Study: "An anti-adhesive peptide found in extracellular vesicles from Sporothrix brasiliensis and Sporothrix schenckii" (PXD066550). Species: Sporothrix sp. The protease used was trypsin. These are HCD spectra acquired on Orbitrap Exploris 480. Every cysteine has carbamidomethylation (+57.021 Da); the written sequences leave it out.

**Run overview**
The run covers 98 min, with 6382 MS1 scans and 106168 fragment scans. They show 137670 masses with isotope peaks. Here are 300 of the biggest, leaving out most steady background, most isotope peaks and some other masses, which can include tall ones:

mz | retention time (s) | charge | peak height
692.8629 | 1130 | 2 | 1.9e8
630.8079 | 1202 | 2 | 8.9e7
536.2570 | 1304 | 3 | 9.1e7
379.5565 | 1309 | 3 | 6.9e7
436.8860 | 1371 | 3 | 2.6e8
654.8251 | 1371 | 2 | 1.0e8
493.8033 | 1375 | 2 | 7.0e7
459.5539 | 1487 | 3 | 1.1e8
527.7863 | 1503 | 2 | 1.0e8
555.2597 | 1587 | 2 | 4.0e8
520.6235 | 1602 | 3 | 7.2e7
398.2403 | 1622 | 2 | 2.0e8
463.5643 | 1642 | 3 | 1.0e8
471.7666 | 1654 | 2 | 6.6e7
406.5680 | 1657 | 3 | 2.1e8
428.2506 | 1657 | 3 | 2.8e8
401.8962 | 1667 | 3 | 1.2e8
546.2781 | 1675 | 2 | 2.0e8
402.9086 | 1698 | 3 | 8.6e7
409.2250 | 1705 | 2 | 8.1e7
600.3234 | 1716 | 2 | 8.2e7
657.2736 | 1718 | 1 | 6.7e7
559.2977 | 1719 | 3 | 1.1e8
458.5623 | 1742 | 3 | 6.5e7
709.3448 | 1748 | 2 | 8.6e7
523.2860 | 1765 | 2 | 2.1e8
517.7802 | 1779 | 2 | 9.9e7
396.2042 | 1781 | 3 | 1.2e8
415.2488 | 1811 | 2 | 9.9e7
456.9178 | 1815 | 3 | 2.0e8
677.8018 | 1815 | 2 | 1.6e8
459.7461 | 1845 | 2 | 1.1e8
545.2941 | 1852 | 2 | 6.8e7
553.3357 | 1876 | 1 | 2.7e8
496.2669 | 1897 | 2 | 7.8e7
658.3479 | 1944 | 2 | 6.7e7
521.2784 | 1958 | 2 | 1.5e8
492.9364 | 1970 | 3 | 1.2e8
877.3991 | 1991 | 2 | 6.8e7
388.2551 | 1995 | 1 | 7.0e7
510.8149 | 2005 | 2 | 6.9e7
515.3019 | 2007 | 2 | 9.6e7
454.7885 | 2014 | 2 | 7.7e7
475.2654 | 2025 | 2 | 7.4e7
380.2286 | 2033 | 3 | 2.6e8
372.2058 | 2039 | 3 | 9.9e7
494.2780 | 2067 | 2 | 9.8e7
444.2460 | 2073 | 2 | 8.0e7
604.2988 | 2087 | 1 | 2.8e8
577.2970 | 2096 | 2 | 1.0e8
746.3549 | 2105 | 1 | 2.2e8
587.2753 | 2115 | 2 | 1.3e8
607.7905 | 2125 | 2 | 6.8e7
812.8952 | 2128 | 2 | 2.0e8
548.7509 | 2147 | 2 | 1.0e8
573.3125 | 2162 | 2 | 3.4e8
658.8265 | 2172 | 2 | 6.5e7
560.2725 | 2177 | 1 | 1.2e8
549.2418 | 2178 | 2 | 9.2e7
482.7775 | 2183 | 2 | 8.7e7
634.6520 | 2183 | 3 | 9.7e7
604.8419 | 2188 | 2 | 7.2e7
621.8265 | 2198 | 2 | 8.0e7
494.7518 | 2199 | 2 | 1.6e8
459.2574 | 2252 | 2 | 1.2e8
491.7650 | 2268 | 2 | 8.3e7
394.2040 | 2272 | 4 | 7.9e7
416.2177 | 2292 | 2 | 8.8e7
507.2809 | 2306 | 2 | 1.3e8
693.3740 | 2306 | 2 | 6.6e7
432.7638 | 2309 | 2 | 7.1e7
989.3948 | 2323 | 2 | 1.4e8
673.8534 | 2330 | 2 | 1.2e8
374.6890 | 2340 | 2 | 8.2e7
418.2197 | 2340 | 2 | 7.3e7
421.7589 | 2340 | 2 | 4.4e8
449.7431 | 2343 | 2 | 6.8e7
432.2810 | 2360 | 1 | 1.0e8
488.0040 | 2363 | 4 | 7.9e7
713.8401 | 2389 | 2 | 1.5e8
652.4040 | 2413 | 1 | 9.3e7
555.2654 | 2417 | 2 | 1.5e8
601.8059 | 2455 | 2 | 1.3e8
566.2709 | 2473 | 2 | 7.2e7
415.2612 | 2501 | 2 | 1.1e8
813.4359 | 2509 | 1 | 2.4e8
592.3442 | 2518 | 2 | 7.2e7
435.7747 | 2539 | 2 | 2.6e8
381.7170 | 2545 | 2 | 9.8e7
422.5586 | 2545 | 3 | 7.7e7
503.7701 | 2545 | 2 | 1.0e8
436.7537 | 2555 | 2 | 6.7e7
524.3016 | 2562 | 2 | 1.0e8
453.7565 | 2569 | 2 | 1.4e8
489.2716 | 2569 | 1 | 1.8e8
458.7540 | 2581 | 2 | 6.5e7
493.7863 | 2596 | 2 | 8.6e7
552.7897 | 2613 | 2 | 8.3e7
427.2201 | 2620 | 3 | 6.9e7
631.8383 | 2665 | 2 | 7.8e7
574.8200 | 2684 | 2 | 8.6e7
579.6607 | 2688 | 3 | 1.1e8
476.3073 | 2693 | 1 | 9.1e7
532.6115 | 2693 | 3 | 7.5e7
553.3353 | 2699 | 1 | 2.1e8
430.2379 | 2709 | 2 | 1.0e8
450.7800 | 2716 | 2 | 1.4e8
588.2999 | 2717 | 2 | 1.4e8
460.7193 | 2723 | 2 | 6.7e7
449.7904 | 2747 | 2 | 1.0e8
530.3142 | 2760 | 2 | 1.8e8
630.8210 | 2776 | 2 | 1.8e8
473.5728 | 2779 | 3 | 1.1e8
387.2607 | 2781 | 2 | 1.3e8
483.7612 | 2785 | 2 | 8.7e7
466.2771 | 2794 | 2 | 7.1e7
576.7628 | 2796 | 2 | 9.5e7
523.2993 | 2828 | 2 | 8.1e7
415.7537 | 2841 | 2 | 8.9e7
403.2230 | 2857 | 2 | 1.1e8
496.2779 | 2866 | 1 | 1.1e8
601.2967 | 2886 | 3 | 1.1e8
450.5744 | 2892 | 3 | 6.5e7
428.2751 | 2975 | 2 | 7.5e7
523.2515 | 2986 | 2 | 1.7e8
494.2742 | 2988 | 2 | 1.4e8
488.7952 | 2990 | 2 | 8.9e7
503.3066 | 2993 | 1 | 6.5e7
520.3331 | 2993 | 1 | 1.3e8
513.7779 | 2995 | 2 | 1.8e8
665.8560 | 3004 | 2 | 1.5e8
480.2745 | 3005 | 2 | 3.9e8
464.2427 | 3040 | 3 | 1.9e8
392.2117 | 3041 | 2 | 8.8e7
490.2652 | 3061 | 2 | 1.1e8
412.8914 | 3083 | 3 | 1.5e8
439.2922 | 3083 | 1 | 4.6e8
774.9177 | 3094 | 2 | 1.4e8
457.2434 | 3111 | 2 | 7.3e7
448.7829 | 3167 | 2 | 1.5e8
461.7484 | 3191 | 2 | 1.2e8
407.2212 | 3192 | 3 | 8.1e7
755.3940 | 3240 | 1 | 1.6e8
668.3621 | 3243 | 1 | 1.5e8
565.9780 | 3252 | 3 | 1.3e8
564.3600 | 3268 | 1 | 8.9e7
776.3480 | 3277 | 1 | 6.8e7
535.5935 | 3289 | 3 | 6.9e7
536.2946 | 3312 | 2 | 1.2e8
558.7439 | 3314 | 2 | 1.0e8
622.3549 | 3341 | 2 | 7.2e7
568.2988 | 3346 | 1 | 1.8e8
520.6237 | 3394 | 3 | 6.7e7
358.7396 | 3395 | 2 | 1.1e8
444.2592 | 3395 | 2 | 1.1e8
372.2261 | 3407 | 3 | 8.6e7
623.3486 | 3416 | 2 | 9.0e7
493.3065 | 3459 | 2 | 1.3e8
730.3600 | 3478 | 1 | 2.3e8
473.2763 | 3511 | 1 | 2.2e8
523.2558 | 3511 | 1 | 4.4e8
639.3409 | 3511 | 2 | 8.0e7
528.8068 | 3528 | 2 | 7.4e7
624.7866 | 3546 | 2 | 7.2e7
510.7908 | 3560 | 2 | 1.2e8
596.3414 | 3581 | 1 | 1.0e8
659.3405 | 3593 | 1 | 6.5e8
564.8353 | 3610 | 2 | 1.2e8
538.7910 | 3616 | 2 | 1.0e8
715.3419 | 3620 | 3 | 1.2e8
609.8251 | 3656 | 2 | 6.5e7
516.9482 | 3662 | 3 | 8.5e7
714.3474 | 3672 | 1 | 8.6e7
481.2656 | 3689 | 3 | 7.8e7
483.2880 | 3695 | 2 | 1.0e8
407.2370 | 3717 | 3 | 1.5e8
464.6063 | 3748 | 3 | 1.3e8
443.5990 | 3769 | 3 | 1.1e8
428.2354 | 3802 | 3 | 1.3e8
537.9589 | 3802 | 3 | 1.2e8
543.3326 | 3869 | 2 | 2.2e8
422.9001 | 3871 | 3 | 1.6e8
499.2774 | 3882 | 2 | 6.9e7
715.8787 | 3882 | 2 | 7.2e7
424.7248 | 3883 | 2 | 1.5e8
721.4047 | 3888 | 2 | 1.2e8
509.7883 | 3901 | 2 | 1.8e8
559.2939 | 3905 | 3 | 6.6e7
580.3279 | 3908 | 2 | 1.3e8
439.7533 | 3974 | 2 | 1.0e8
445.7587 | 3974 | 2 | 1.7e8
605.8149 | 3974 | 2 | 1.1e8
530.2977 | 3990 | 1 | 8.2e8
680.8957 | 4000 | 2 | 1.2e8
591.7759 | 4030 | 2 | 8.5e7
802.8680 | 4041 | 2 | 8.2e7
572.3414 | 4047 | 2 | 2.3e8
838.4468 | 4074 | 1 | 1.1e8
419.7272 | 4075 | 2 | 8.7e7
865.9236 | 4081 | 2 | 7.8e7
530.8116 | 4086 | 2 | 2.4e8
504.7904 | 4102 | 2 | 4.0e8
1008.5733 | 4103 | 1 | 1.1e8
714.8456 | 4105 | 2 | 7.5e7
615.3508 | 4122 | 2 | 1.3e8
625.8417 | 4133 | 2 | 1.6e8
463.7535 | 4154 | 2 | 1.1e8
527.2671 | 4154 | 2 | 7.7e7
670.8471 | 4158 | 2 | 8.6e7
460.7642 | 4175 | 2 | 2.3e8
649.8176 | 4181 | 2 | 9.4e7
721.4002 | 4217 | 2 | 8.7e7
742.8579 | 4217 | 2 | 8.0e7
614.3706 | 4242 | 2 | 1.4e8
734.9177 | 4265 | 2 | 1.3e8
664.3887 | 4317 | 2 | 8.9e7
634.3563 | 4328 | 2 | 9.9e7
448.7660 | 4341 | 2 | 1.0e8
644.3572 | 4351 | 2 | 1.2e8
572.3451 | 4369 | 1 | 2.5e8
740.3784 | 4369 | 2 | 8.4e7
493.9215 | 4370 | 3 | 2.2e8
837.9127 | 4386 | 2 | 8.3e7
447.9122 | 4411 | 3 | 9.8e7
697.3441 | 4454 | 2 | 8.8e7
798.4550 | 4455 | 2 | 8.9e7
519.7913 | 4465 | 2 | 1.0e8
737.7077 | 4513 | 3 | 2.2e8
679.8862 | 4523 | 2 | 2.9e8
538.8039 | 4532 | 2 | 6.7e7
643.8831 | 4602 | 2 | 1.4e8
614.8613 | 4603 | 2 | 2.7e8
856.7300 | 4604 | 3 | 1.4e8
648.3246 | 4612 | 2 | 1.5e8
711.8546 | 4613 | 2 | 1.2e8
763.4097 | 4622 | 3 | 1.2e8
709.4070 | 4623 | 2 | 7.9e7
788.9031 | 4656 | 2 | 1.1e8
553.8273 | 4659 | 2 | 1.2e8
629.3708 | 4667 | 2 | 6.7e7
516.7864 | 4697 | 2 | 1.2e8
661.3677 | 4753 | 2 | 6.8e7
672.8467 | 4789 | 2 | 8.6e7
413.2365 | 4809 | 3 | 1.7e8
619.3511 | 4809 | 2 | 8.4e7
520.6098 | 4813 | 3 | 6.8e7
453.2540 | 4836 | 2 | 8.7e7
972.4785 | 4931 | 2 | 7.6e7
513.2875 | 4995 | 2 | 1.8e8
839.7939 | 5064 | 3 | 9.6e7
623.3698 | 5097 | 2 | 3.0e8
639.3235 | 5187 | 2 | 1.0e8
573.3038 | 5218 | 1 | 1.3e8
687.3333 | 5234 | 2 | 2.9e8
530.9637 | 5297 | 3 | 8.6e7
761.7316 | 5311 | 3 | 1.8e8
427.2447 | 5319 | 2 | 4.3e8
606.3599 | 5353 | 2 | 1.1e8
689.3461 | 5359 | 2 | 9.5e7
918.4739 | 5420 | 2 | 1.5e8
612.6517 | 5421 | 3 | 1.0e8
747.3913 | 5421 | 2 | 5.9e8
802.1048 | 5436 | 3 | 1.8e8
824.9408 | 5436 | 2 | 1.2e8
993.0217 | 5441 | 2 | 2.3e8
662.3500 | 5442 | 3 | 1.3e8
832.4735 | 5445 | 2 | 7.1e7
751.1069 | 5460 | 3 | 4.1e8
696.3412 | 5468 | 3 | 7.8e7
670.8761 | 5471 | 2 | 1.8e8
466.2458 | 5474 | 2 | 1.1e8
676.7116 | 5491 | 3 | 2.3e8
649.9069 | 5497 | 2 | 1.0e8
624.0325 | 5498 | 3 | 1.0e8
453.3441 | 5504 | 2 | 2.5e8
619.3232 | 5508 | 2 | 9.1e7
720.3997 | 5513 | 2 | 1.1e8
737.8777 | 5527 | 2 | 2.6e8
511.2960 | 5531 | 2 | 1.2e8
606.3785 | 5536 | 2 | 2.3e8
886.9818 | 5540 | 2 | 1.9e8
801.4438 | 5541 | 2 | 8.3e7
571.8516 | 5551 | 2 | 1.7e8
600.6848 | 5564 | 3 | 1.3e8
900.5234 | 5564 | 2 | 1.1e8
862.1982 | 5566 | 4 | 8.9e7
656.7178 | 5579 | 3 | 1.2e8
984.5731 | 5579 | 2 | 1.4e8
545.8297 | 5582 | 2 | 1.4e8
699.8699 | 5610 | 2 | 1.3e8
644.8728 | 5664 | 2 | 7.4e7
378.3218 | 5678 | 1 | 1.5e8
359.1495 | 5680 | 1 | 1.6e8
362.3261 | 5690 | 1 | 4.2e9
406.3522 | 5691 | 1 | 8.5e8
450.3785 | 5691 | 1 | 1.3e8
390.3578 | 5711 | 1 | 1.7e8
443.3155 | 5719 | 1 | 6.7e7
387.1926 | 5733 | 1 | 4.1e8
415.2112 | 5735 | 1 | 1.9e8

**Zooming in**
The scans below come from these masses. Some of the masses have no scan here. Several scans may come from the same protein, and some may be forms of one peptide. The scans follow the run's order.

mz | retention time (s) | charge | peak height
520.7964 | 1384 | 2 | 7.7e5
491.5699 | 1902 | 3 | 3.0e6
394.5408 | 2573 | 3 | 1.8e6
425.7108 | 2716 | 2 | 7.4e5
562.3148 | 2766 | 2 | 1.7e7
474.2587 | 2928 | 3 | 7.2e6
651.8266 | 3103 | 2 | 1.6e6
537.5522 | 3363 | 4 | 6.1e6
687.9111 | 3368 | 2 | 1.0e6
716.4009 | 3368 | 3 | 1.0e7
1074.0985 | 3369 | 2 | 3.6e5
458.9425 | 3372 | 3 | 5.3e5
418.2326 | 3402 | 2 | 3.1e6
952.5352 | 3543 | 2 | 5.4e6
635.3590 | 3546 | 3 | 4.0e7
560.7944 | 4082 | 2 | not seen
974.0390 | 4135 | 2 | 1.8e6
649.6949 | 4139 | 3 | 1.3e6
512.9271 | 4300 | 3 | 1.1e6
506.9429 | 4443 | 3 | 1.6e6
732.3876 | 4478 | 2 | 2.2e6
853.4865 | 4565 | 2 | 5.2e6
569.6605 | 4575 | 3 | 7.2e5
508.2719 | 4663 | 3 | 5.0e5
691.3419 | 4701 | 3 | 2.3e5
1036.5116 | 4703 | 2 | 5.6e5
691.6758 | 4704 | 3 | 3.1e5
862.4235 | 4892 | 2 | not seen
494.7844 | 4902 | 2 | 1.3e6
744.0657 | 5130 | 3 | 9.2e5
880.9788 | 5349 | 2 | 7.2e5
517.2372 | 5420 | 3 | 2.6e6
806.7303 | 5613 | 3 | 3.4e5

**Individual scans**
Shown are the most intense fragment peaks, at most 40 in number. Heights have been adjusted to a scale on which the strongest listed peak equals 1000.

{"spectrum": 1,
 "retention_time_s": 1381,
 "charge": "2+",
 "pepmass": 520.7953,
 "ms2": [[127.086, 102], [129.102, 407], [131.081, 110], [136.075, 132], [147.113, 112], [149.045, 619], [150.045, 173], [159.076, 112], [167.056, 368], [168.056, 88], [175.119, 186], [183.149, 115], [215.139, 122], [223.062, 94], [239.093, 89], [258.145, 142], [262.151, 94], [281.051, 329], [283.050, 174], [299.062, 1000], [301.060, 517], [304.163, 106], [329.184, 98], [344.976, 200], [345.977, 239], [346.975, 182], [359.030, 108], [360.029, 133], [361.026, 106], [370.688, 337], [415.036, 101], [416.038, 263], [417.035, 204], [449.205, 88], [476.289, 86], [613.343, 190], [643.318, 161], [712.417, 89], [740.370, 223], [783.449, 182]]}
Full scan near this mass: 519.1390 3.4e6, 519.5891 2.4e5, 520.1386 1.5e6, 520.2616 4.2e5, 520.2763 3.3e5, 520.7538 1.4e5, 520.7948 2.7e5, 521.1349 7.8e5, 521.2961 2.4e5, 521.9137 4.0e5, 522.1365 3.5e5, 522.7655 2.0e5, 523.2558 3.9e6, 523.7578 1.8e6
Likeliest peptide: SAVAVHTLSR [99%]
From: Ribosome biogenesis protein ERB1 (ERB1, A0ABP0BE77, Sporothrix eucalyptigena)
Ions assigned: [(175.12, "y1"), (262.15, "y2"), (476.29, "y4"), (613.34, "y5"), (712.42, "y6"), (783.45, "y7"), (159.08, "b2"), (258.15, "b3"), (329.18, "b4"), (131.08, "a2")]

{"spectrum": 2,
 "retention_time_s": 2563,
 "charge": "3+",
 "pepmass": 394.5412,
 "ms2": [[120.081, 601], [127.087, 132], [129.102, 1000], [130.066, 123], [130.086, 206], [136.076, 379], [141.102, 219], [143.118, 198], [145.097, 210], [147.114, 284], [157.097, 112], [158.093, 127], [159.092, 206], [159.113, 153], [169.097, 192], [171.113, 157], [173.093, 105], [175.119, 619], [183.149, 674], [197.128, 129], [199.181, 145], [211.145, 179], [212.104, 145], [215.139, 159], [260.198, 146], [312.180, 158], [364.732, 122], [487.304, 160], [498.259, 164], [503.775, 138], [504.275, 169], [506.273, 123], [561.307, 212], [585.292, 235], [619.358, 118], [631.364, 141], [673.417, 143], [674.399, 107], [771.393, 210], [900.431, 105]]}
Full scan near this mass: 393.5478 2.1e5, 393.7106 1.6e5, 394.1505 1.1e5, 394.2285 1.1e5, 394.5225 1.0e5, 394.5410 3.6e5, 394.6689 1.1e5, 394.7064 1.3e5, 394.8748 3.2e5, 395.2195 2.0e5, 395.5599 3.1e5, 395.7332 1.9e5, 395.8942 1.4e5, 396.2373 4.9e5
Likeliest peptide: APIESVSWHR [99%]
From: Ribosome biogenesis protein ERB1 (ERB1, A0ABP0BE77, Sporothrix eucalyptigena)
Ions assigned: [(175.12, "y1"), (312.18, "y2"), (585.29, "y4"), (771.39, "y6"), (900.43, "y7"), (169.10, "b2"), (498.26, "b5"), (158.09, "y1-17"), (141.10, "a2"), (159.09, "immonium W")]

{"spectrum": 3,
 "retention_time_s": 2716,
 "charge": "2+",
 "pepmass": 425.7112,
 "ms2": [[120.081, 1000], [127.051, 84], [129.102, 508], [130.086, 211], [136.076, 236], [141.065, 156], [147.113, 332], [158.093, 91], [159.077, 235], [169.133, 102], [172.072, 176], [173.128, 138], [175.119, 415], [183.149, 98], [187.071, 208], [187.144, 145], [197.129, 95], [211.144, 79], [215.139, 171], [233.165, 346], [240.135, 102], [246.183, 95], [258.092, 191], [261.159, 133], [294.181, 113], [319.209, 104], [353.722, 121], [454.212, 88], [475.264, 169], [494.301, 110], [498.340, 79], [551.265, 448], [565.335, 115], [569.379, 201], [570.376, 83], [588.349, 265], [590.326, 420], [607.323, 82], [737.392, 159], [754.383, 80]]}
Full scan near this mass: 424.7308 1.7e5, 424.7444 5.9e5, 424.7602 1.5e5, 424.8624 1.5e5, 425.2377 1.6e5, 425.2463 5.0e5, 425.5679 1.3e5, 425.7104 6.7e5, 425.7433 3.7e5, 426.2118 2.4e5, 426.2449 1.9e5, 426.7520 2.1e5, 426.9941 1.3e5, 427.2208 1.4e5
Likeliest peptide: GEIPCFK [98%]
From: Adenosine 5'-monophosphoramidase (HNT1, A0ABP0BC80, Sporothrix eucalyptigena)
Ions assigned: [(147.11, "y1"), (294.18, "y2"), (454.21, "y3"), (551.27, "y4"), (187.07, "b2"), (129.10, "y1-18"), (130.09, "y1-17"), (159.08, "a2"), (120.08, "immonium F")]

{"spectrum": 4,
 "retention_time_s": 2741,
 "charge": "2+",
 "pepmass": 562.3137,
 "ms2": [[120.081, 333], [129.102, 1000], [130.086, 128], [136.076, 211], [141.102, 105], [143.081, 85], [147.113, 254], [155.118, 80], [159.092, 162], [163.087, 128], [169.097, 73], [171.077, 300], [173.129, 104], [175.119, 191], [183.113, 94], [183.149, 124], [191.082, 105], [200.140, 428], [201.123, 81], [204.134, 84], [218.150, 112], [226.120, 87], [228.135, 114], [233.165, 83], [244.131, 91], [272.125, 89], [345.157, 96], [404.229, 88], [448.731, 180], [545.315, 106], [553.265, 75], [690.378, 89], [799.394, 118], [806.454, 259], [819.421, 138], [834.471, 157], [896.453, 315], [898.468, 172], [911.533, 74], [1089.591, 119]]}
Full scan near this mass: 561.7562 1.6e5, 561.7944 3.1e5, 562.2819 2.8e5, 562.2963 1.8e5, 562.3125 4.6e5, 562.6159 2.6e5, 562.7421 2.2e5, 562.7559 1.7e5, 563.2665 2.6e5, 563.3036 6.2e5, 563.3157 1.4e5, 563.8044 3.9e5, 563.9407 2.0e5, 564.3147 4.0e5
Likeliest peptide: KVPGYGEFVK [90%]
From: Ribosome biogenesis protein ERB1 (ERB1, A0ABP0BE77, Sporothrix eucalyptigena)
Ions assigned: [(147.11, "y1"), (799.39, "y7"), (896.45, "y8"), (448.73, "y8^2"), (545.32, "b5"), (129.10, "y1-18"), (130.09, "y1-17"), (120.08, "immonium F"), (136.08, "immonium Y")]

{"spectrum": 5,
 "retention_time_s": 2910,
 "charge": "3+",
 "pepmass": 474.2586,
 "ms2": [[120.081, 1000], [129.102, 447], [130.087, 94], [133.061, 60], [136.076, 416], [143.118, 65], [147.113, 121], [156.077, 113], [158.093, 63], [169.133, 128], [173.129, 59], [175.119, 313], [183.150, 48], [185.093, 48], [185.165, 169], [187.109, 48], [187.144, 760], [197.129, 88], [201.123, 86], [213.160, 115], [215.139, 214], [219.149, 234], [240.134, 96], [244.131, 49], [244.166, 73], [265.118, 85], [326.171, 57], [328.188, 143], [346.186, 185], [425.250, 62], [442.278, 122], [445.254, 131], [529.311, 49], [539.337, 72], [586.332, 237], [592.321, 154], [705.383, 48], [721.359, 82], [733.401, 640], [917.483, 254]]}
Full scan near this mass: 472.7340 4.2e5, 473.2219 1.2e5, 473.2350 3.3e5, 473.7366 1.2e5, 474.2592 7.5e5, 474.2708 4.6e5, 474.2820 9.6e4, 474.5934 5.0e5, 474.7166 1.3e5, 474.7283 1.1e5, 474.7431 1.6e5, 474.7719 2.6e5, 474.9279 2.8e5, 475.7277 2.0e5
Likeliest peptide: FVEKPVEFVGNR [99%]
From: Mannose-1-phosphate guanyltransferase (MPG1, A0ABP0B191, Sporothrix eucalyptigena)
Ions assigned: [(175.12, "y1"), (346.19, "y3"), (445.25, "y4"), (592.32, "y5"), (721.36, "y6"), (917.48, "y8"), (158.09, "y1-17"), (244.13, "b4-17^2"), (219.15, "a2"), (326.17, "int. PVE"), (120.08, "immonium F")]

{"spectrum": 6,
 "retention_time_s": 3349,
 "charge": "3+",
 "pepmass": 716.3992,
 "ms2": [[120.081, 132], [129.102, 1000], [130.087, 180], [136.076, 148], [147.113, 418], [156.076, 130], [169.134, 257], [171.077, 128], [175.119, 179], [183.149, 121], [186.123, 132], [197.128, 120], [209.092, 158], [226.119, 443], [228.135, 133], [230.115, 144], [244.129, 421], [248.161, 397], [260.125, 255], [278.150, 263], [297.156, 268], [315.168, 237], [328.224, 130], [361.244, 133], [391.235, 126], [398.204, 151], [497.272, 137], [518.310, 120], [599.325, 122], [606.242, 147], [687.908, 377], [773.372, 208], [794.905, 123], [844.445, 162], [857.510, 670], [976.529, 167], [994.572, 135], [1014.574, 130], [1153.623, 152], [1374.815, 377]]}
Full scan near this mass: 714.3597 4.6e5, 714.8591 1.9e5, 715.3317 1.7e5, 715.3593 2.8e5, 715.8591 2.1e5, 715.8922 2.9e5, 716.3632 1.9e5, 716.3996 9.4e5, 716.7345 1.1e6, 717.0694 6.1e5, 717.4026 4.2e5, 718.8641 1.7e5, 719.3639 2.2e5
Likeliest peptide: DKASGQSVPLGIHPSNVVITK [99%]
From: 60S ribosomal protein L26A (RPL26A, A0ABP0DBK2, Sporothrix epigloea)
Ions assigned: [(147.11, "y1"), (248.16, "y2"), (361.24, "y3"), (857.51, "y8"), (994.57, "y9"), (1374.82, "y13"), (687.91, "y13^2"), (244.13, "b2"), (315.17, "b3"), (230.12, "b5^2"), (773.37, "b8"), (1153.62, "b12"), (794.91, "b16^2"), (844.45, "b17^2"), (129.10, "y1-18"), (130.09, "y1-17"), (226.12, "b2-18"), (297.16, "b3-18"), (169.13, "int. VP-28"), (197.13, "int. VP"), (398.20, "int. PSNV"), (497.27, "int. PSNVV"), (518.31, "int. PLGIH")]

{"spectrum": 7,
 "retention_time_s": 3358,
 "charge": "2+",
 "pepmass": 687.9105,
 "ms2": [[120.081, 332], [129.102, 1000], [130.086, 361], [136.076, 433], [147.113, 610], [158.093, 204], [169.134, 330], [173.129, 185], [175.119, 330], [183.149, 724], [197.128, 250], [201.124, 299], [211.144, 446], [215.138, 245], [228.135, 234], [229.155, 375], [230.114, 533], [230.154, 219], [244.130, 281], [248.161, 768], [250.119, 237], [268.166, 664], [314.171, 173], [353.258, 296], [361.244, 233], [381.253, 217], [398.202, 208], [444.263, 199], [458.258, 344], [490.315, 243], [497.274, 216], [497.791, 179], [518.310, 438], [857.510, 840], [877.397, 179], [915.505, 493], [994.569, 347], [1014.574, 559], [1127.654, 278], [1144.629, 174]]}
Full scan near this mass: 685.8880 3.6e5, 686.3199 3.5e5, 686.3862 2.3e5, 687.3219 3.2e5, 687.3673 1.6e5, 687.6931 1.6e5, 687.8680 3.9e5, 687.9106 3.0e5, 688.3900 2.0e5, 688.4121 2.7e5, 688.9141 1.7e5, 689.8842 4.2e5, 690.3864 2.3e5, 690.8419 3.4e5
Against scan 6, this peptide measures about 772.37 Da lighter. The two peak together, so the shorter may have broken off the longer in the ion source. Recurring here: that scan's y1, y2, y3, y8 and y9. Moved by the same mass, divided by the ion's charge: scan 6's b12 to 381.25 (b4 here), b17^2 to 458.26 (b9^2 here).
Likeliest peptide: PLGIHPSNVVITK [99%]
From: 60S ribosomal protein L26A (RPL26A, A0ABP0DBK2, Sporothrix epigloea)
Ions assigned: [(147.11, "y1"), (248.16, "y2"), (361.24, "y3"), (857.51, "y8"), (994.57, "y9"), (497.79, "y9^2"), (211.14, "b2"), (268.17, "b3"), (381.25, "b4"), (518.31, "b5"), (915.51, "b9"), (458.26, "b9^2"), (1014.57, "b10"), (1127.65, "b11"), (129.10, "y1-18"), (130.09, "y1-17"), (183.15, "a2"), (353.26, "a4"), (490.32, "a5"), (197.13, "int. IT-18"), (215.14, "int. IT"), (398.20, "int. PSNV"), (497.27, "int. PSNVV")]

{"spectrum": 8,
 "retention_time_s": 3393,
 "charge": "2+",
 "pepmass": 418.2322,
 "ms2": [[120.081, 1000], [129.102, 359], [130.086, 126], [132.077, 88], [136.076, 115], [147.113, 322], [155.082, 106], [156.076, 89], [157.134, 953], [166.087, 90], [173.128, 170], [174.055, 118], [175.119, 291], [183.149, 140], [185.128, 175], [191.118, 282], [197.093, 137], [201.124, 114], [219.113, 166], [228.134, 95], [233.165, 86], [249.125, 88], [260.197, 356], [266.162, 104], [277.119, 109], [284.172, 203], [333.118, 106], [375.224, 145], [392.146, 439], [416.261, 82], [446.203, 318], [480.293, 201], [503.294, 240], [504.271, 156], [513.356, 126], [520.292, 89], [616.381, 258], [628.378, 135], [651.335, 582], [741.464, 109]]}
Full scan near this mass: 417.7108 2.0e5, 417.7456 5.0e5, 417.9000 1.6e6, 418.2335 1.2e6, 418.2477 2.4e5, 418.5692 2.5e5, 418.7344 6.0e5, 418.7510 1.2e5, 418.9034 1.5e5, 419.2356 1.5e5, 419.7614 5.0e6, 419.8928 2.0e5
Likeliest peptide: ALFEDLK [99%]
From: Adenosine 5'-monophosphoramidase (HNT1, A0ABP0BC80, Sporothrix eucalyptigena)
Ions assigned: [(147.11, "y1"), (260.20, "y2"), (375.22, "y3"), (504.27, "y4"), (651.34, "y5"), (185.13, "b2"), (129.10, "y1-18"), (130.09, "y1-17"), (157.13, "a2"), (249.13, "int. FE-28"), (277.12, "int. FE"), (392.15, "int. FED"), (120.08, "immonium F")]

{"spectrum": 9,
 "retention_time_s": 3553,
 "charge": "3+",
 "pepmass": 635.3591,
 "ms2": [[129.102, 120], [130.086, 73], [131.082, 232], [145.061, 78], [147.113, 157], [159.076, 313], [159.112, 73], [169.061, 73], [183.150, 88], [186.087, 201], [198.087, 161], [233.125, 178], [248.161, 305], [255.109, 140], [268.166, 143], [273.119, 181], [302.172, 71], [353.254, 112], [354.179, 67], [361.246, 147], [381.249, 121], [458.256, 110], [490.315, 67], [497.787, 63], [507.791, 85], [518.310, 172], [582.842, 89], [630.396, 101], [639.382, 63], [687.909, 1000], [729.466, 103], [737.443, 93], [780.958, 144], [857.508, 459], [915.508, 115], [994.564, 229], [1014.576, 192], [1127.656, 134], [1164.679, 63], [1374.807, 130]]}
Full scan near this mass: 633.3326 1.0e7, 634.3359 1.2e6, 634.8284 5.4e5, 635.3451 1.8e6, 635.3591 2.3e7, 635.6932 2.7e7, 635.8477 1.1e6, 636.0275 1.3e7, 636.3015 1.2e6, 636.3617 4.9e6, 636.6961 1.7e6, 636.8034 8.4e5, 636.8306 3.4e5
Against scan 6, this peptide measures about 243.12 Da lighter. The peaks in common include scan 6's y1, y2, y3, y8, y9, y13 and y13^2.
Likeliest peptide: ASGQSVPLGIHPSNVVITK [99%]
From: 60S ribosomal protein L26A (RPL26A, A0ABP0DBK2, Sporothrix epigloea)
Ions assigned: [(147.11, "y1"), (248.16, "y2"), (361.25, "y3"), (857.51, "y8"), (994.56, "y9"), (497.79, "y9^2"), (1164.68, "y11"), (582.84, "y11^2"), (639.38, "y12^2"), (1374.81, "y13"), (687.91, "y13^2"), (737.44, "y14^2"), (780.96, "y15^2"), (159.08, "b2"), (129.10, "y1-18"), (130.09, "y1-17"), (198.09, "b3-18"), (131.08, "a2"), (145.06, "int. SG"), (186.09, "int. GQ"), (255.11, "int. SGQ-18"), (268.17, "int. PLG"), (273.12, "int. SGQ"), (381.25, "int. PLGI"), (518.31, "int. PLGIH")]

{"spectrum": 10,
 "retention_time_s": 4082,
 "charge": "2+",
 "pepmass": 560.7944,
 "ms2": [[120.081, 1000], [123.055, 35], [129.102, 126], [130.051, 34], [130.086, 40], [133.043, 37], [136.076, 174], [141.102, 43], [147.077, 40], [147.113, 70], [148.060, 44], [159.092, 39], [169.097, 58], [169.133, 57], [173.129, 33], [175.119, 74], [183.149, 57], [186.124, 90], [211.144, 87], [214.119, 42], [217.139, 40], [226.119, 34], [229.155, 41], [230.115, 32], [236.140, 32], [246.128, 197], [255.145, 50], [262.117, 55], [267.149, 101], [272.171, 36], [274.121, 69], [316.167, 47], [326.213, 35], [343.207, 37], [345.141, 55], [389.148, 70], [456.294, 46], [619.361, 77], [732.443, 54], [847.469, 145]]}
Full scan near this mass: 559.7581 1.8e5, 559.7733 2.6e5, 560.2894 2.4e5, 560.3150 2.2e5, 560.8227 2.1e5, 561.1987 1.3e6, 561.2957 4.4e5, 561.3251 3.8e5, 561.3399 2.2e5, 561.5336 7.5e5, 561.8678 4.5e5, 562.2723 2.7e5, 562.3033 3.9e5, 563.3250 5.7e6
Likeliest peptide: CLDLYLAPR [99%]
From: Ribosome biogenesis protein ERB1 (ERB1, A0ABP0BE77, Sporothrix eucalyptigena)
Ions assigned: [(175.12, "y1"), (272.17, "y2"), (343.21, "y3"), (456.29, "y4"), (619.36, "y5"), (732.44, "y6"), (847.47, "y7"), (274.12, "b2"), (389.15, "b3"), (255.15, "y2-17"), (133.04, "a1"), (246.13, "a2"), (136.08, "immonium Y")]

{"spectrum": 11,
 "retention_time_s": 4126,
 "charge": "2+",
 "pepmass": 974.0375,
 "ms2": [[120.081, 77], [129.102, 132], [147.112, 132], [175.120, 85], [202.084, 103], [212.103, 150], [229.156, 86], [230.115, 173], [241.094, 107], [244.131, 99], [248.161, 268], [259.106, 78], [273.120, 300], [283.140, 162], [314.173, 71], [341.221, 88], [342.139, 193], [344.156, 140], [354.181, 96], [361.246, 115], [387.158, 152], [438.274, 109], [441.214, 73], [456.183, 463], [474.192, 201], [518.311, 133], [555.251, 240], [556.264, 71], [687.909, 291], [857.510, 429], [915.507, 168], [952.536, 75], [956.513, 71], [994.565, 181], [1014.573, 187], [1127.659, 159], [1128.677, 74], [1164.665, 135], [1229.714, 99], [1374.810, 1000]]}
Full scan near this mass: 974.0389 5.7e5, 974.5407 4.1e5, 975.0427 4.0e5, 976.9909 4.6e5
Relative to scan 9, this peptide measures about 43.00 Da heavier. The peaks in common include scan 9's y1, y2, y3, y8, y9, y11, y13 and y13^2. Shifted by that mass: that scan's b2 to 202.08.
Likeliest peptide: [+43.0058]-ASGQSVPLGIHPSNVVITK [90%]
From: 60S ribosomal protein L26A (RPL26A, A0ABP0DBK2, Sporothrix epigloea)
Ions assigned: [(147.11, "y1"), (248.16, "y2"), (361.25, "y3"), (857.51, "y8"), (994.57, "y9"), (1164.67, "y11"), (1374.81, "y13"), (687.91, "y13^2"), (202.08, "b2"), (259.11, "b3"), (387.16, "b4"), (474.19, "b5"), (129.10, "y1-18"), (241.09, "b3-18"), (456.18, "b5-18"), (555.25, "b6-18"), (273.12, "int. SGQ"), (518.31, "int. PLGIH")]

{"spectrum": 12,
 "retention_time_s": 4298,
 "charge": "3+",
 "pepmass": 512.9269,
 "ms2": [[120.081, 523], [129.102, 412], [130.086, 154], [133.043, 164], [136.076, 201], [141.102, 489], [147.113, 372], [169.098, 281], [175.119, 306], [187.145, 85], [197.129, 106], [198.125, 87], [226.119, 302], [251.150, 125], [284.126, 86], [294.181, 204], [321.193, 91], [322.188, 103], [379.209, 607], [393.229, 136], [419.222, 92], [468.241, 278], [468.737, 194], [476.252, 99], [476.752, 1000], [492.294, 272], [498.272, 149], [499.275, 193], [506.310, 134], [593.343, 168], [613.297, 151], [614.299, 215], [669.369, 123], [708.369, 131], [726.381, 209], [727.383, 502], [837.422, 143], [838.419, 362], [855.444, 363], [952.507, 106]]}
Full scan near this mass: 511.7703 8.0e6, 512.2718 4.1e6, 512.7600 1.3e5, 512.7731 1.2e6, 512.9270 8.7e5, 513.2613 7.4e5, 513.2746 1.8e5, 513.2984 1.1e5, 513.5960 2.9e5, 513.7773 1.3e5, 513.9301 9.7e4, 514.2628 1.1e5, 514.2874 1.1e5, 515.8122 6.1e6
Likeliest peptide: AAIHLYCDTLGFR [99%]
From: N-terminal acetyltransferase A complex catalytic subunit ard1 (ARD1, A0ABP0BRQ9, Sporothrix eucalyptigena)
Ions assigned: [(175.12, "y1"), (322.19, "y2"), (379.21, "y3"), (492.29, "y4"), (593.34, "y5"), (708.37, "y6"), (393.23, "b4"), (506.31, "b5"), (669.37, "b6"), (120.08, "immonium F"), (133.04, "immonium C(cam)"), (136.08, "immonium Y")]

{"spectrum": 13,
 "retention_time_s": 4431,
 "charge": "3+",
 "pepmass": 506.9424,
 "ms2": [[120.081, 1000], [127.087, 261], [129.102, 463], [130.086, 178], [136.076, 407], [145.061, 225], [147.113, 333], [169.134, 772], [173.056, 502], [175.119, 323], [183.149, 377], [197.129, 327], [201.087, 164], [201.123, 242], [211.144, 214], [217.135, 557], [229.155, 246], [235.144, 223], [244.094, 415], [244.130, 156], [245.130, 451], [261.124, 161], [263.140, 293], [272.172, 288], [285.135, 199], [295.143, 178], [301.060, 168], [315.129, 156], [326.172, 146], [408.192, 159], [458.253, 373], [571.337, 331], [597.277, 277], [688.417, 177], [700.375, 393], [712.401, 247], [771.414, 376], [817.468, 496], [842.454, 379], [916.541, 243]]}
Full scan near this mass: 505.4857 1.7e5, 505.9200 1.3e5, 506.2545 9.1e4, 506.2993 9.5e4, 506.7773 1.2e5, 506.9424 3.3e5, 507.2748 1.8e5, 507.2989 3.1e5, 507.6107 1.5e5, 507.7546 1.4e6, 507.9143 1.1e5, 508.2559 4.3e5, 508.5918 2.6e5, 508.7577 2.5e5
Likeliest peptide: FHPSQPLFFVATK [75%]; else something else [25%]
From: a variant or close relative of Ribosome biogenesis protein ERB1 (ERB1, A0ABP0BE77, Sporothrix eucalyptigena), if the peptide is right
Ions assigned: [(147.11, "y1"), (712.40, "y6"), (285.14, "b2"), (597.28, "b5"), (129.10, "y1-18"), (130.09, "y1-17"), (201.12, "y4-17^2"), (120.08, "immonium F")]

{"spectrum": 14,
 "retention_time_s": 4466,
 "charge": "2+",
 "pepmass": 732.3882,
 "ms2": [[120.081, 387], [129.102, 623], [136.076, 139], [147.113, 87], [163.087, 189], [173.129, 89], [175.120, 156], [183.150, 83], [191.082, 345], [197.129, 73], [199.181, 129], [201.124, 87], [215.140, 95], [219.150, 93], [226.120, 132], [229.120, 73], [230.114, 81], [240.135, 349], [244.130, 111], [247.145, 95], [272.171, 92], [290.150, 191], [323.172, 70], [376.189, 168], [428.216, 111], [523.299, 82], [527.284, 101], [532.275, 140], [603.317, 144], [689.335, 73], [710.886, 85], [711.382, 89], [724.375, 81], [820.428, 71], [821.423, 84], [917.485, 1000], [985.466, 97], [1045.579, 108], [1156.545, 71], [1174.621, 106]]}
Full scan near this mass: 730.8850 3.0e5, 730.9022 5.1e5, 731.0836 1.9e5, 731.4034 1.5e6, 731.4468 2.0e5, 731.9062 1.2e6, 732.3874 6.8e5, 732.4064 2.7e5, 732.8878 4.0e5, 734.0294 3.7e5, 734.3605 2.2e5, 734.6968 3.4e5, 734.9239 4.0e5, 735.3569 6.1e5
Likeliest peptide: [+43.0058]-FVEKPVEFVGNR [85%]; else something else [15%]
From: Mannose-1-phosphate guanyltransferase (MPG1, A0ABP0B191, Sporothrix eucalyptigena)
Ions assigned: [(175.12, "y1"), (820.43, "y7"), (917.49, "y8"), (1045.58, "y9"), (523.30, "y9^2"), (1174.62, "y10"), (191.08, "b1"), (290.15, "b2"), (428.22, "b7-17^2"), (163.09, "a1"), (197.13, "int. PV"), (201.12, "int. VE-28"), (219.15, "int. FV-28"), (229.12, "int. VE"), (247.15, "int. FV"), (376.19, "int. VEF"), (120.08, "immonium F")]

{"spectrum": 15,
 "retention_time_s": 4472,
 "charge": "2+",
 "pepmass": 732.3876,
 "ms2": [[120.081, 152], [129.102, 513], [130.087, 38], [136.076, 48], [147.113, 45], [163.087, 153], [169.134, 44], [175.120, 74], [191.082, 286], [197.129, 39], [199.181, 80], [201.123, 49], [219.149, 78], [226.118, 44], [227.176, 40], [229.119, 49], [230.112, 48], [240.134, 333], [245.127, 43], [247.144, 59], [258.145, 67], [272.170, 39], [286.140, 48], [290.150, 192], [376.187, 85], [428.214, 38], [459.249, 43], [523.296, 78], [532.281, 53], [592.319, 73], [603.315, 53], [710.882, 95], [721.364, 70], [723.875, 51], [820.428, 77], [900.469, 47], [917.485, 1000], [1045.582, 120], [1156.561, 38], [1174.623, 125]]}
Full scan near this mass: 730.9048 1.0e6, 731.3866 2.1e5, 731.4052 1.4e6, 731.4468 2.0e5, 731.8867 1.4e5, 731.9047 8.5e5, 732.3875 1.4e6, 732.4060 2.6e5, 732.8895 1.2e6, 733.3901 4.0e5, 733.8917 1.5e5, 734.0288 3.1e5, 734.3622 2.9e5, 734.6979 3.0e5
Same precursor as scan 14 and at about the same time. Recurring here: scan 14's b1, b2, y1, y7, y8, y9, y9^2 and y10.
Likeliest peptide: [+43.0058]-FVEKPVEFVGNR [90%]
From: Mannose-1-phosphate guanyltransferase (MPG1, A0ABP0B191, Sporothrix eucalyptigena)
Ions assigned: [(175.12, "y1"), (592.32, "y5"), (721.36, "y6"), (820.43, "y7"), (917.49, "y8"), (459.25, "y8^2"), (1045.58, "y9"), (523.30, "y9^2"), (1174.62, "y10"), (191.08, "b1"), (290.15, "b2"), (428.21, "b7-17^2"), (163.09, "a1"), (723.88, "precursor-17^2"), (169.13, "int. PV-28"), (197.13, "int. PV"), (201.12, "int. VE-28"), (219.15, "int. FV-28"), (229.12, "int. VE"), (240.13, "int. EK-18"), (247.14, "int. FV"), (258.15, "int. EK"), (376.19, "int. VEF"), (120.08, "immonium F")]

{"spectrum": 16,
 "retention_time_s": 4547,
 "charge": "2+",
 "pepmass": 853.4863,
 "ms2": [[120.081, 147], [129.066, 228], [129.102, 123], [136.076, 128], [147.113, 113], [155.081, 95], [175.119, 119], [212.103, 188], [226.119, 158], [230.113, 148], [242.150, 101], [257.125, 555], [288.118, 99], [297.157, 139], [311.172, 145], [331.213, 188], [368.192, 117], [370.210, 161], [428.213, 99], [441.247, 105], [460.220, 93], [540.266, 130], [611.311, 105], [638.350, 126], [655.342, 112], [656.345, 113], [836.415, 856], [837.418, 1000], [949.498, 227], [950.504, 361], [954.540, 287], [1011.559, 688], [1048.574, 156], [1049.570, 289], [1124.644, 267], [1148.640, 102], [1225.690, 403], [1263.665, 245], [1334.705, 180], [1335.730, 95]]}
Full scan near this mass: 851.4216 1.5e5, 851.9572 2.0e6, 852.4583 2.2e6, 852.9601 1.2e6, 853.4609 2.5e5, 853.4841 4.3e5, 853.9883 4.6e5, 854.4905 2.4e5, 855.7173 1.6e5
Likeliest peptide: IGPNVTIGPGVVVGDGVR [90%]
From: a variant or close relative of Mannose-1-phosphate guanyltransferase (MPG1, A0ABP0B191, Sporothrix eucalyptigena)
Ions assigned: [(175.12, "y1"), (331.21, "y3"), (954.54, "y10"), (1011.56, "y11"), (1124.64, "y12"), (1225.69, "y13"), (212.10, "int. GPG"), (311.17, "int. PNV"), (368.19, "int. GPNV")]
Probably mixed in: GAQLADVVLPGAAYTEK [z=2] - b2 129.07, y1 147.11, b3 257.13, b4 370.21, b5 441.25, y4 540.27, b7 655.34, y8 836.42, y9 949.50, y10 1048.57

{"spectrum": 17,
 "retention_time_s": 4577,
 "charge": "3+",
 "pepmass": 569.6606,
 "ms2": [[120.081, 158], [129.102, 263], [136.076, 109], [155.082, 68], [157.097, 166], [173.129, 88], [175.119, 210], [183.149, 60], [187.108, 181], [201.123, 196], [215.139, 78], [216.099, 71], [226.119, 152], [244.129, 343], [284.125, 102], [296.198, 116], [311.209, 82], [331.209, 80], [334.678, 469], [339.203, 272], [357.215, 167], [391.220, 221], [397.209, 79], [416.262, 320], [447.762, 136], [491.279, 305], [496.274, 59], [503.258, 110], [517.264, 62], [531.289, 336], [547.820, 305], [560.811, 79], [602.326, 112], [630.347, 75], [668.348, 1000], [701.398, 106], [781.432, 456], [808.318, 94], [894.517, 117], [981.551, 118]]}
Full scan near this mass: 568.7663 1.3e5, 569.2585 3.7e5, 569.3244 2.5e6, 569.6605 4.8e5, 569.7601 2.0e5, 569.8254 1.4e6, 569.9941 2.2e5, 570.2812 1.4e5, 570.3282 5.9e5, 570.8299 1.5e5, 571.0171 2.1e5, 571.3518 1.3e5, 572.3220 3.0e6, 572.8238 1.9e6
Likeliest peptide: IGPNVTIGPGVVVGDGVR isolated at M+1 [90%]
From: a variant or close relative of Mannose-1-phosphate guanyltransferase (MPG1, A0ABP0B191, Sporothrix eucalyptigena)
Ions assigned: [(175.12, "y1"), (331.21, "y3"), (503.26, "y5"), (602.33, "y6"), (701.40, "y7")]

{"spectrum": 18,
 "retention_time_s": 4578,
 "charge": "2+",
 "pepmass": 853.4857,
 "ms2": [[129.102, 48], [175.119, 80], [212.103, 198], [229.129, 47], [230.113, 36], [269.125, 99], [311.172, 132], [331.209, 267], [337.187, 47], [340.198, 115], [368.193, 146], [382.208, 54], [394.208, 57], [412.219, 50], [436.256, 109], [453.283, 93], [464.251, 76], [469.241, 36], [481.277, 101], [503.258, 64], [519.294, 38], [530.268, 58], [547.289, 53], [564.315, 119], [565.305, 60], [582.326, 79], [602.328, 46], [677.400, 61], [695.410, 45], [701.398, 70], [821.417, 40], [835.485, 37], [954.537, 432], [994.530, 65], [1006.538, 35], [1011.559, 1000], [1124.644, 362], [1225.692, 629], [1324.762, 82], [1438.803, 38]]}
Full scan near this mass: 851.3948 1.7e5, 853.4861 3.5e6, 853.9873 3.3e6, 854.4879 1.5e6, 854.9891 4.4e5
The same precursor as scan 16. Recurring here: that scan's y1, y3, y10, y11, y12 and y13.
Likeliest peptide: IGPNVTIGPGVVVGDGVR [99%]
From: a variant or close relative of Mannose-1-phosphate guanyltransferase (MPG1, A0ABP0B191, Sporothrix eucalyptigena)
Ions assigned: [(175.12, "y1"), (331.21, "y3"), (503.26, "y5"), (602.33, "y6"), (701.40, "y7"), (954.54, "y10"), (1011.56, "y11"), (1124.64, "y12"), (1225.69, "y13"), (1324.76, "y14"), (1438.80, "y15"), (382.21, "b4"), (481.28, "b5"), (582.33, "b6"), (695.41, "b7"), (994.53, "y11-17"), (464.25, "b5-17"), (564.32, "b6-18"), (677.40, "b7-18"), (453.28, "a5"), (212.10, "int. PN"), (269.13, "int. GPN"), (311.17, "int. PNV"), (368.19, "int. GPNV"), (412.22, "int. PNVT")]

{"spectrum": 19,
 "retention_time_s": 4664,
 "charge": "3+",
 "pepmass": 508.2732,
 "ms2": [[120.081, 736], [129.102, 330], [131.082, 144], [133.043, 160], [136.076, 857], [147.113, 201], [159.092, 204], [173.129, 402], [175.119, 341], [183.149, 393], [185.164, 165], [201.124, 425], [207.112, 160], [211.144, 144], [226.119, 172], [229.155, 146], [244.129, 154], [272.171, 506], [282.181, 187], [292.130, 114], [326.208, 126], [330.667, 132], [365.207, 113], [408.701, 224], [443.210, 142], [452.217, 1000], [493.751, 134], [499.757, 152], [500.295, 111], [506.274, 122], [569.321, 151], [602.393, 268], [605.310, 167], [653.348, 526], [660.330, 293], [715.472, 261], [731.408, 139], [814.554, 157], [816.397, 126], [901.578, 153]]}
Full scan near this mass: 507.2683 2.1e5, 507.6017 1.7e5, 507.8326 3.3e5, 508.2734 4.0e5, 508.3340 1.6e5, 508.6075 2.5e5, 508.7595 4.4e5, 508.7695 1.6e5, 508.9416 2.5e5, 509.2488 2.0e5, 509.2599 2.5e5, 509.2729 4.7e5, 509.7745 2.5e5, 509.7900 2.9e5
Likeliest peptide: FRPVCPIFMVTR [90%]
From: Pyruvate kinase (PYK1, A0ABP0AN59, Sporothrix eucalyptigena)
Ions assigned: [(175.12, "y1"), (506.27, "y4"), (653.35, "y5"), (500.30, "b4"), (660.33, "b5"), (330.67, "b5^2"), (120.08, "immonium F"), (133.04, "immonium C(cam)")]

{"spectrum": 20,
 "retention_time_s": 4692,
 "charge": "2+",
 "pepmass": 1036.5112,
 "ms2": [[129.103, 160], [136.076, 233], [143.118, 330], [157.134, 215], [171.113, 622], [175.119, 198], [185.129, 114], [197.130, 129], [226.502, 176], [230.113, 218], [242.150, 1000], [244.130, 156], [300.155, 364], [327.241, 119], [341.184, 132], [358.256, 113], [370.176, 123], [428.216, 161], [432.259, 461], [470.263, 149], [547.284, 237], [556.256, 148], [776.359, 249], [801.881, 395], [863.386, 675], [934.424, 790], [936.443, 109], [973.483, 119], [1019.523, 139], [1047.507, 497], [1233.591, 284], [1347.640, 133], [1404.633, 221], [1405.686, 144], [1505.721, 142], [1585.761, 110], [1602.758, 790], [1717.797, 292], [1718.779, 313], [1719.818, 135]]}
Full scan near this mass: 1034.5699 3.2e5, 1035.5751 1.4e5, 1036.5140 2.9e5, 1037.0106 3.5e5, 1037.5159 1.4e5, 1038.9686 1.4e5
Likeliest peptide: AVAIDPTGNWLASGGDDGTVR [99%]
From: a variant or close relative of Ribosome biogenesis protein ERB1 (ERB1, A0ABP0BE77, Sporothrix eucalyptigena)
Ions assigned: [(175.12, "y1"), (432.26, "y4"), (547.28, "y5"), (776.36, "y8"), (863.39, "y9"), (934.42, "y10"), (1047.51, "y11"), (1233.59, "y12"), (1347.64, "y13"), (1602.76, "y16"), (801.88, "y16^2"), (1717.80, "y17"), (171.11, "b2"), (242.15, "b3"), (470.26, "b5"), (143.12, "a2"), (157.13, "int. AI-28"), (185.13, "int. AI"), (300.16, "int. AID"), (370.18, "int. PTGN"), (556.26, "int. PTGNW")]

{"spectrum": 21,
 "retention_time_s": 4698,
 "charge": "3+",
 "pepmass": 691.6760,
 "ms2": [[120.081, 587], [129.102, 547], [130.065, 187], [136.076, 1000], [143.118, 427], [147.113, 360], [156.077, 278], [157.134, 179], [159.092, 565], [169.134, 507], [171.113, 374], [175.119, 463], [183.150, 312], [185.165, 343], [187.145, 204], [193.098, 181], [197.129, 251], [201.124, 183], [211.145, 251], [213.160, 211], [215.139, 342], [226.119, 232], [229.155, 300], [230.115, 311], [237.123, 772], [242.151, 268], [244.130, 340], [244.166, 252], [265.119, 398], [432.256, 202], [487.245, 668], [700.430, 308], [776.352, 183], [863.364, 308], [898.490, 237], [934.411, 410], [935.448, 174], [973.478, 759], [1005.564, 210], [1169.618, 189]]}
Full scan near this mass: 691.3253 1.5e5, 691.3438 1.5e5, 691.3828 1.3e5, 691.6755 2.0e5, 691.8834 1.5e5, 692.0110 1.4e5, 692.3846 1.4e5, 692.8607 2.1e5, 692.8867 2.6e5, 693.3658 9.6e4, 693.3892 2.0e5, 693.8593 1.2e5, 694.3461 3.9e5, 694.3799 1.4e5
Likeliest peptide: AVAIDPTGNWLASGGDDGTVR isolated at M+1 [85%]; else something else [15%]
From: a variant or close relative of Ribosome biogenesis protein ERB1 (ERB1, A0ABP0BE77, Sporothrix eucalyptigena)
Ions assigned: [(175.12, "y1"), (432.26, "y4"), (776.35, "y8"), (934.41, "y10"), (171.11, "b2"), (242.15, "b3"), (143.12, "a2"), (159.09, "immonium W")]

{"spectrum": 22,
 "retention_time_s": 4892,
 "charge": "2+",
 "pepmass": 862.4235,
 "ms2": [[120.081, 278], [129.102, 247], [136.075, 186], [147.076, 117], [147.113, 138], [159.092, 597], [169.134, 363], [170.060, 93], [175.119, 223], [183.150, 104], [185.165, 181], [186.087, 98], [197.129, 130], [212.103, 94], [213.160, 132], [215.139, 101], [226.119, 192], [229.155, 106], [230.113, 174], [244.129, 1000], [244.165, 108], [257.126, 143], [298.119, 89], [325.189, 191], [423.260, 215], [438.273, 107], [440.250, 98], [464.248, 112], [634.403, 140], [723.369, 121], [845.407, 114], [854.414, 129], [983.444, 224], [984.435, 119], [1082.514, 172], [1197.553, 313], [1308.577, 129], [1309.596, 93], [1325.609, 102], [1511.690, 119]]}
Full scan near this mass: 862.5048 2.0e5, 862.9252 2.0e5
Likeliest peptide: LVWQDVEMASTGPYK [99%]
From: Ribosome biogenesis protein ERB1 (ERB1, A0ABP0BE77, Sporothrix eucalyptigena)
Ions assigned: [(147.11, "y1"), (464.25, "y4"), (723.37, "y7"), (854.41, "y8"), (983.44, "y9"), (1082.51, "y10"), (1197.55, "y11"), (1325.61, "y12"), (1511.69, "y13"), (213.16, "b2"), (129.10, "y1-18"), (1308.58, "y12-17"), (984.44, "b8-17"), (185.17, "a2"), (136.08, "immonium Y"), (159.09, "immonium W")]

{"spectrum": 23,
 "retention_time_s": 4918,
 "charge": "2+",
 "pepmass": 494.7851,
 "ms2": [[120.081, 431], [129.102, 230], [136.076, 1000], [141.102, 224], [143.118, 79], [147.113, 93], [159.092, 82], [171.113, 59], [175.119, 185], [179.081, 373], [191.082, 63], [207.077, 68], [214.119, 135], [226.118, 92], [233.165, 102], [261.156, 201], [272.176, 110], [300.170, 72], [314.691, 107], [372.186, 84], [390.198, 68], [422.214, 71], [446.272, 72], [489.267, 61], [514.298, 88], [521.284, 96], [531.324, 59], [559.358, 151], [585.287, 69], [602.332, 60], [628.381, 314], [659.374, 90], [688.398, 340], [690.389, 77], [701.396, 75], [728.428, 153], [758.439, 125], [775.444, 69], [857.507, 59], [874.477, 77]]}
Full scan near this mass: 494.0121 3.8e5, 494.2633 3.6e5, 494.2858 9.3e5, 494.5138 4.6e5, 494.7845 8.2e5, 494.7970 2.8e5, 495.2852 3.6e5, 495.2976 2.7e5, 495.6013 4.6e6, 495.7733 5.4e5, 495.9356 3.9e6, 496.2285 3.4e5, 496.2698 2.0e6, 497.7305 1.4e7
Likeliest peptide: LWELLTGR isolated at M+1 [99%]
From: Ribosome biogenesis protein ERB1 (ERB1, A0ABP0BE77, Sporothrix eucalyptigena)
Ions assigned: [(175.12, "y1"), (446.27, "y4"), (559.36, "y5"), (688.40, "y6"), (874.48, "y7"), (300.17, "b2"), (272.18, "a2"), (159.09, "immonium W")]

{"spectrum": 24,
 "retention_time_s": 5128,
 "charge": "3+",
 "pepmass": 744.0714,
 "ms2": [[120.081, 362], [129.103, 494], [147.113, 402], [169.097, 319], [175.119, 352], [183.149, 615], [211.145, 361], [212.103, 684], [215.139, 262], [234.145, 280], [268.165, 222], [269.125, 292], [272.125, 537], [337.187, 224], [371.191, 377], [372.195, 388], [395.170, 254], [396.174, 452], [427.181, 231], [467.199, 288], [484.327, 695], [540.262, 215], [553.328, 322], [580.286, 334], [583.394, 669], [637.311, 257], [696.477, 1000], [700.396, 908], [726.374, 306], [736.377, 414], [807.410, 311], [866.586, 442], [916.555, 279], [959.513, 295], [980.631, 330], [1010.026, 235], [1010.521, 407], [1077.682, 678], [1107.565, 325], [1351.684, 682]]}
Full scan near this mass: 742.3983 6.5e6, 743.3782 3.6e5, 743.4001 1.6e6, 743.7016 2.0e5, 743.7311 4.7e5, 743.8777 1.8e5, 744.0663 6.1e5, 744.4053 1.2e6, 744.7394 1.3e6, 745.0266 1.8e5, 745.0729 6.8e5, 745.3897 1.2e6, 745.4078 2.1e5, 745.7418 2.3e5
Likeliest peptide: LPPAEELKPFPTVCQTVFR isolated at M+1 [85%]; else something else [15%]
From: Ribosome biogenesis protein ERB1 (ERB1, A0ABP0BE77, Sporothrix eucalyptigena)
Ions assigned: [(175.12, "y1"), (1010.52, "y8"), (1107.57, "y9"), (1351.68, "y11"), (1010.03, "y17^2"), (211.15, "b2"), (183.15, "a2"), (427.18, "int. PAEE"), (120.08, "immonium F")]

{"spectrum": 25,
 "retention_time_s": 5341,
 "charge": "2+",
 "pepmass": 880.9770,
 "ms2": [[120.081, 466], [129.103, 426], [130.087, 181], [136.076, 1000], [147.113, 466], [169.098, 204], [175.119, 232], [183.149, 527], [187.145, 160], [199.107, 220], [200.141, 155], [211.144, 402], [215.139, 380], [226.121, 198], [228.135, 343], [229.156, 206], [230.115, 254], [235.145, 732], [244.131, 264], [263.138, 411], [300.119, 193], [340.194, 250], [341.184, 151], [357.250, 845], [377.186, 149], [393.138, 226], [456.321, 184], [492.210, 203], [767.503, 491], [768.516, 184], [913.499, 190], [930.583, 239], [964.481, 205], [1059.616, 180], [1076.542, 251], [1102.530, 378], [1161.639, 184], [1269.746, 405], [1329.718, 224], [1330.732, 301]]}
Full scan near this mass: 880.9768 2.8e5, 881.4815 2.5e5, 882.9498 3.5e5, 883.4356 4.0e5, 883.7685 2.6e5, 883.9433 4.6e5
Likeliest peptide: VYNDPLEYPTIVPLK [99%]
From: Ribosome biogenesis protein ERB1 (ERB1, A0ABP0BE77, Sporothrix eucalyptigena)
Ions assigned: [(147.11, "y1"), (357.25, "y3"), (456.32, "y4"), (767.50, "y7"), (930.58, "y8"), (1059.62, "y9"), (1269.75, "y11"), (263.14, "b2"), (377.19, "b3"), (492.21, "b4"), (129.10, "y1-18"), (130.09, "y1-17"), (235.15, "a2"), (183.15, "int. PL-28"), (187.15, "int. TI-28"), (199.11, "int. PT"), (211.14, "int. PL"), (215.14, "int. TI"), (393.14, "int. YND"), (136.08, "immonium Y")]

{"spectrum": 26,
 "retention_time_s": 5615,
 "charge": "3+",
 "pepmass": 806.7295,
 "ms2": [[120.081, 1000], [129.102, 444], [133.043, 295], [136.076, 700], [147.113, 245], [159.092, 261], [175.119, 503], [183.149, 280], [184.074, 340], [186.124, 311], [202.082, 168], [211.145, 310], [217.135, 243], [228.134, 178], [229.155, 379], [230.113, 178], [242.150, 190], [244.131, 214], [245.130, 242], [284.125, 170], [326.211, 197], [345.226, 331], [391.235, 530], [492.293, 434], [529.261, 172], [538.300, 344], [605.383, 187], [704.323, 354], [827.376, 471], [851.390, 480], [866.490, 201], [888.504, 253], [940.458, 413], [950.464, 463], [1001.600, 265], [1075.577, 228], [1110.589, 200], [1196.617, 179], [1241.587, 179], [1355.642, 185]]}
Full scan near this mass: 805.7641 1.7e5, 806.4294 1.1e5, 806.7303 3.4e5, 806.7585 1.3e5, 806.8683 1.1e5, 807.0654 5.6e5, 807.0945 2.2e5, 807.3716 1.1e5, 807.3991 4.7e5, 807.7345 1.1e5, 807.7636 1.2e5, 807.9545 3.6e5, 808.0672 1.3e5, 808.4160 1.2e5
Likeliest peptide: unknown

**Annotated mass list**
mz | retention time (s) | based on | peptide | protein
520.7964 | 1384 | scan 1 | SAVAVHTLSR | ERB1
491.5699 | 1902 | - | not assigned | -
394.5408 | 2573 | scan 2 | APIESVSWHR | ERB1
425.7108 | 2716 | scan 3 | GEIPCFK | HNT1
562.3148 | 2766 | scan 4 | KVPGYGEFVK | ERB1
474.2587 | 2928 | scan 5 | FVEKPVEFVGNR | MPG1
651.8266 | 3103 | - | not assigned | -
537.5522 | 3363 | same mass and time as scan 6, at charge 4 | DKASGQSVPLGIHPSNVVITK | RPL26A
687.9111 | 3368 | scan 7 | PLGIHPSNVVITK | RPL26A
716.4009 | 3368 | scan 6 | DKASGQSVPLGIHPSNVVITK | RPL26A
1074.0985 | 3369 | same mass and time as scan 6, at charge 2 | DKASGQSVPLGIHPSNVVITK | RPL26A
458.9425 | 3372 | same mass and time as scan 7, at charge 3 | PLGIHPSNVVITK | RPL26A
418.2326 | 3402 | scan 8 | ALFEDLK | HNT1
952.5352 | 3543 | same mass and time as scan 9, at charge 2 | ASGQSVPLGIHPSNVVITK | RPL26A
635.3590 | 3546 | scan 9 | ASGQSVPLGIHPSNVVITK | RPL26A
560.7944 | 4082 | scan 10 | CLDLYLAPR | ERB1
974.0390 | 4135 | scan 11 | [+43.0058]-ASGQSVPLGIHPSNVVITK | RPL26A
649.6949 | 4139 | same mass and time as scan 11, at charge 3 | [+43.0058]-ASGQSVPLGIHPSNVVITK | RPL26A
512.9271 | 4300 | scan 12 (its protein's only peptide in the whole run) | AAIHLYCDTLGFR | ARD1 (rests on one peptide)
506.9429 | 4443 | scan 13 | FHPSQPLFFVATK (uncertain) | a variant or close relative of ERB1, if the peptide is right
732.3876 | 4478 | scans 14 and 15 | [+43.0058]-FVEKPVEFVGNR | MPG1
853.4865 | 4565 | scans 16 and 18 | IGPNVTIGPGVVVGDGVR | a variant or close relative of MPG1
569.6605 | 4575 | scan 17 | IGPNVTIGPGVVVGDGVR isolated at M+1 | a variant or close relative of MPG1
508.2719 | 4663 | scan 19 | FRPVCPIFMVTR | PYK1
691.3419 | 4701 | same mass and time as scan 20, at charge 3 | AVAIDPTGNWLASGGDDGTVR | a variant or close relative of ERB1
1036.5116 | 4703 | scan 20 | AVAIDPTGNWLASGGDDGTVR | a variant or close relative of ERB1
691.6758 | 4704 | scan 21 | AVAIDPTGNWLASGGDDGTVR isolated at M+1 | a variant or close relative of ERB1
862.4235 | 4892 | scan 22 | LVWQDVEMASTGPYK | ERB1
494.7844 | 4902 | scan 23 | LWELLTGR isolated at M+1 | ERB1
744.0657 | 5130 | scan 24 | LPPAEELKPFPTVCQTVFR isolated at M+1 | ERB1
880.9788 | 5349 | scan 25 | VYNDPLEYPTIVPLK | ERB1
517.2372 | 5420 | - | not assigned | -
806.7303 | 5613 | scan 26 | not assigned | -

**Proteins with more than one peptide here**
- Scans 1, 2, 4, 10, 20, 21, 22, 23, 24 and 25: 9 peptides of Ribosome biogenesis protein ERB1 (ERB1, A0ABP0BE77, Sporothrix eucalyptigena) or of its close relatives. Scan 13 may belong here too.
- Scans 3 and 8: 2 peptides of Adenosine 5'-monophosphoramidase (HNT1, A0ABP0BC80, Sporothrix eucalyptigena). These scans cover residues 12-18 and 124-130 of its 133 residues.
- Scans 5, 14, 15, 16, 17 and 18: 2 peptides of Mannose-1-phosphate guanyltransferase (MPG1, A0ABP0B191, Sporothrix eucalyptigena) or of its close relatives.
- Scans 6, 7, 9 and 11: 3 peptides of 60S ribosomal protein L26A (RPL26A, A0ABP0DBK2, Sporothrix epigloea). These scans cover residues 88-108 of its 137 residues.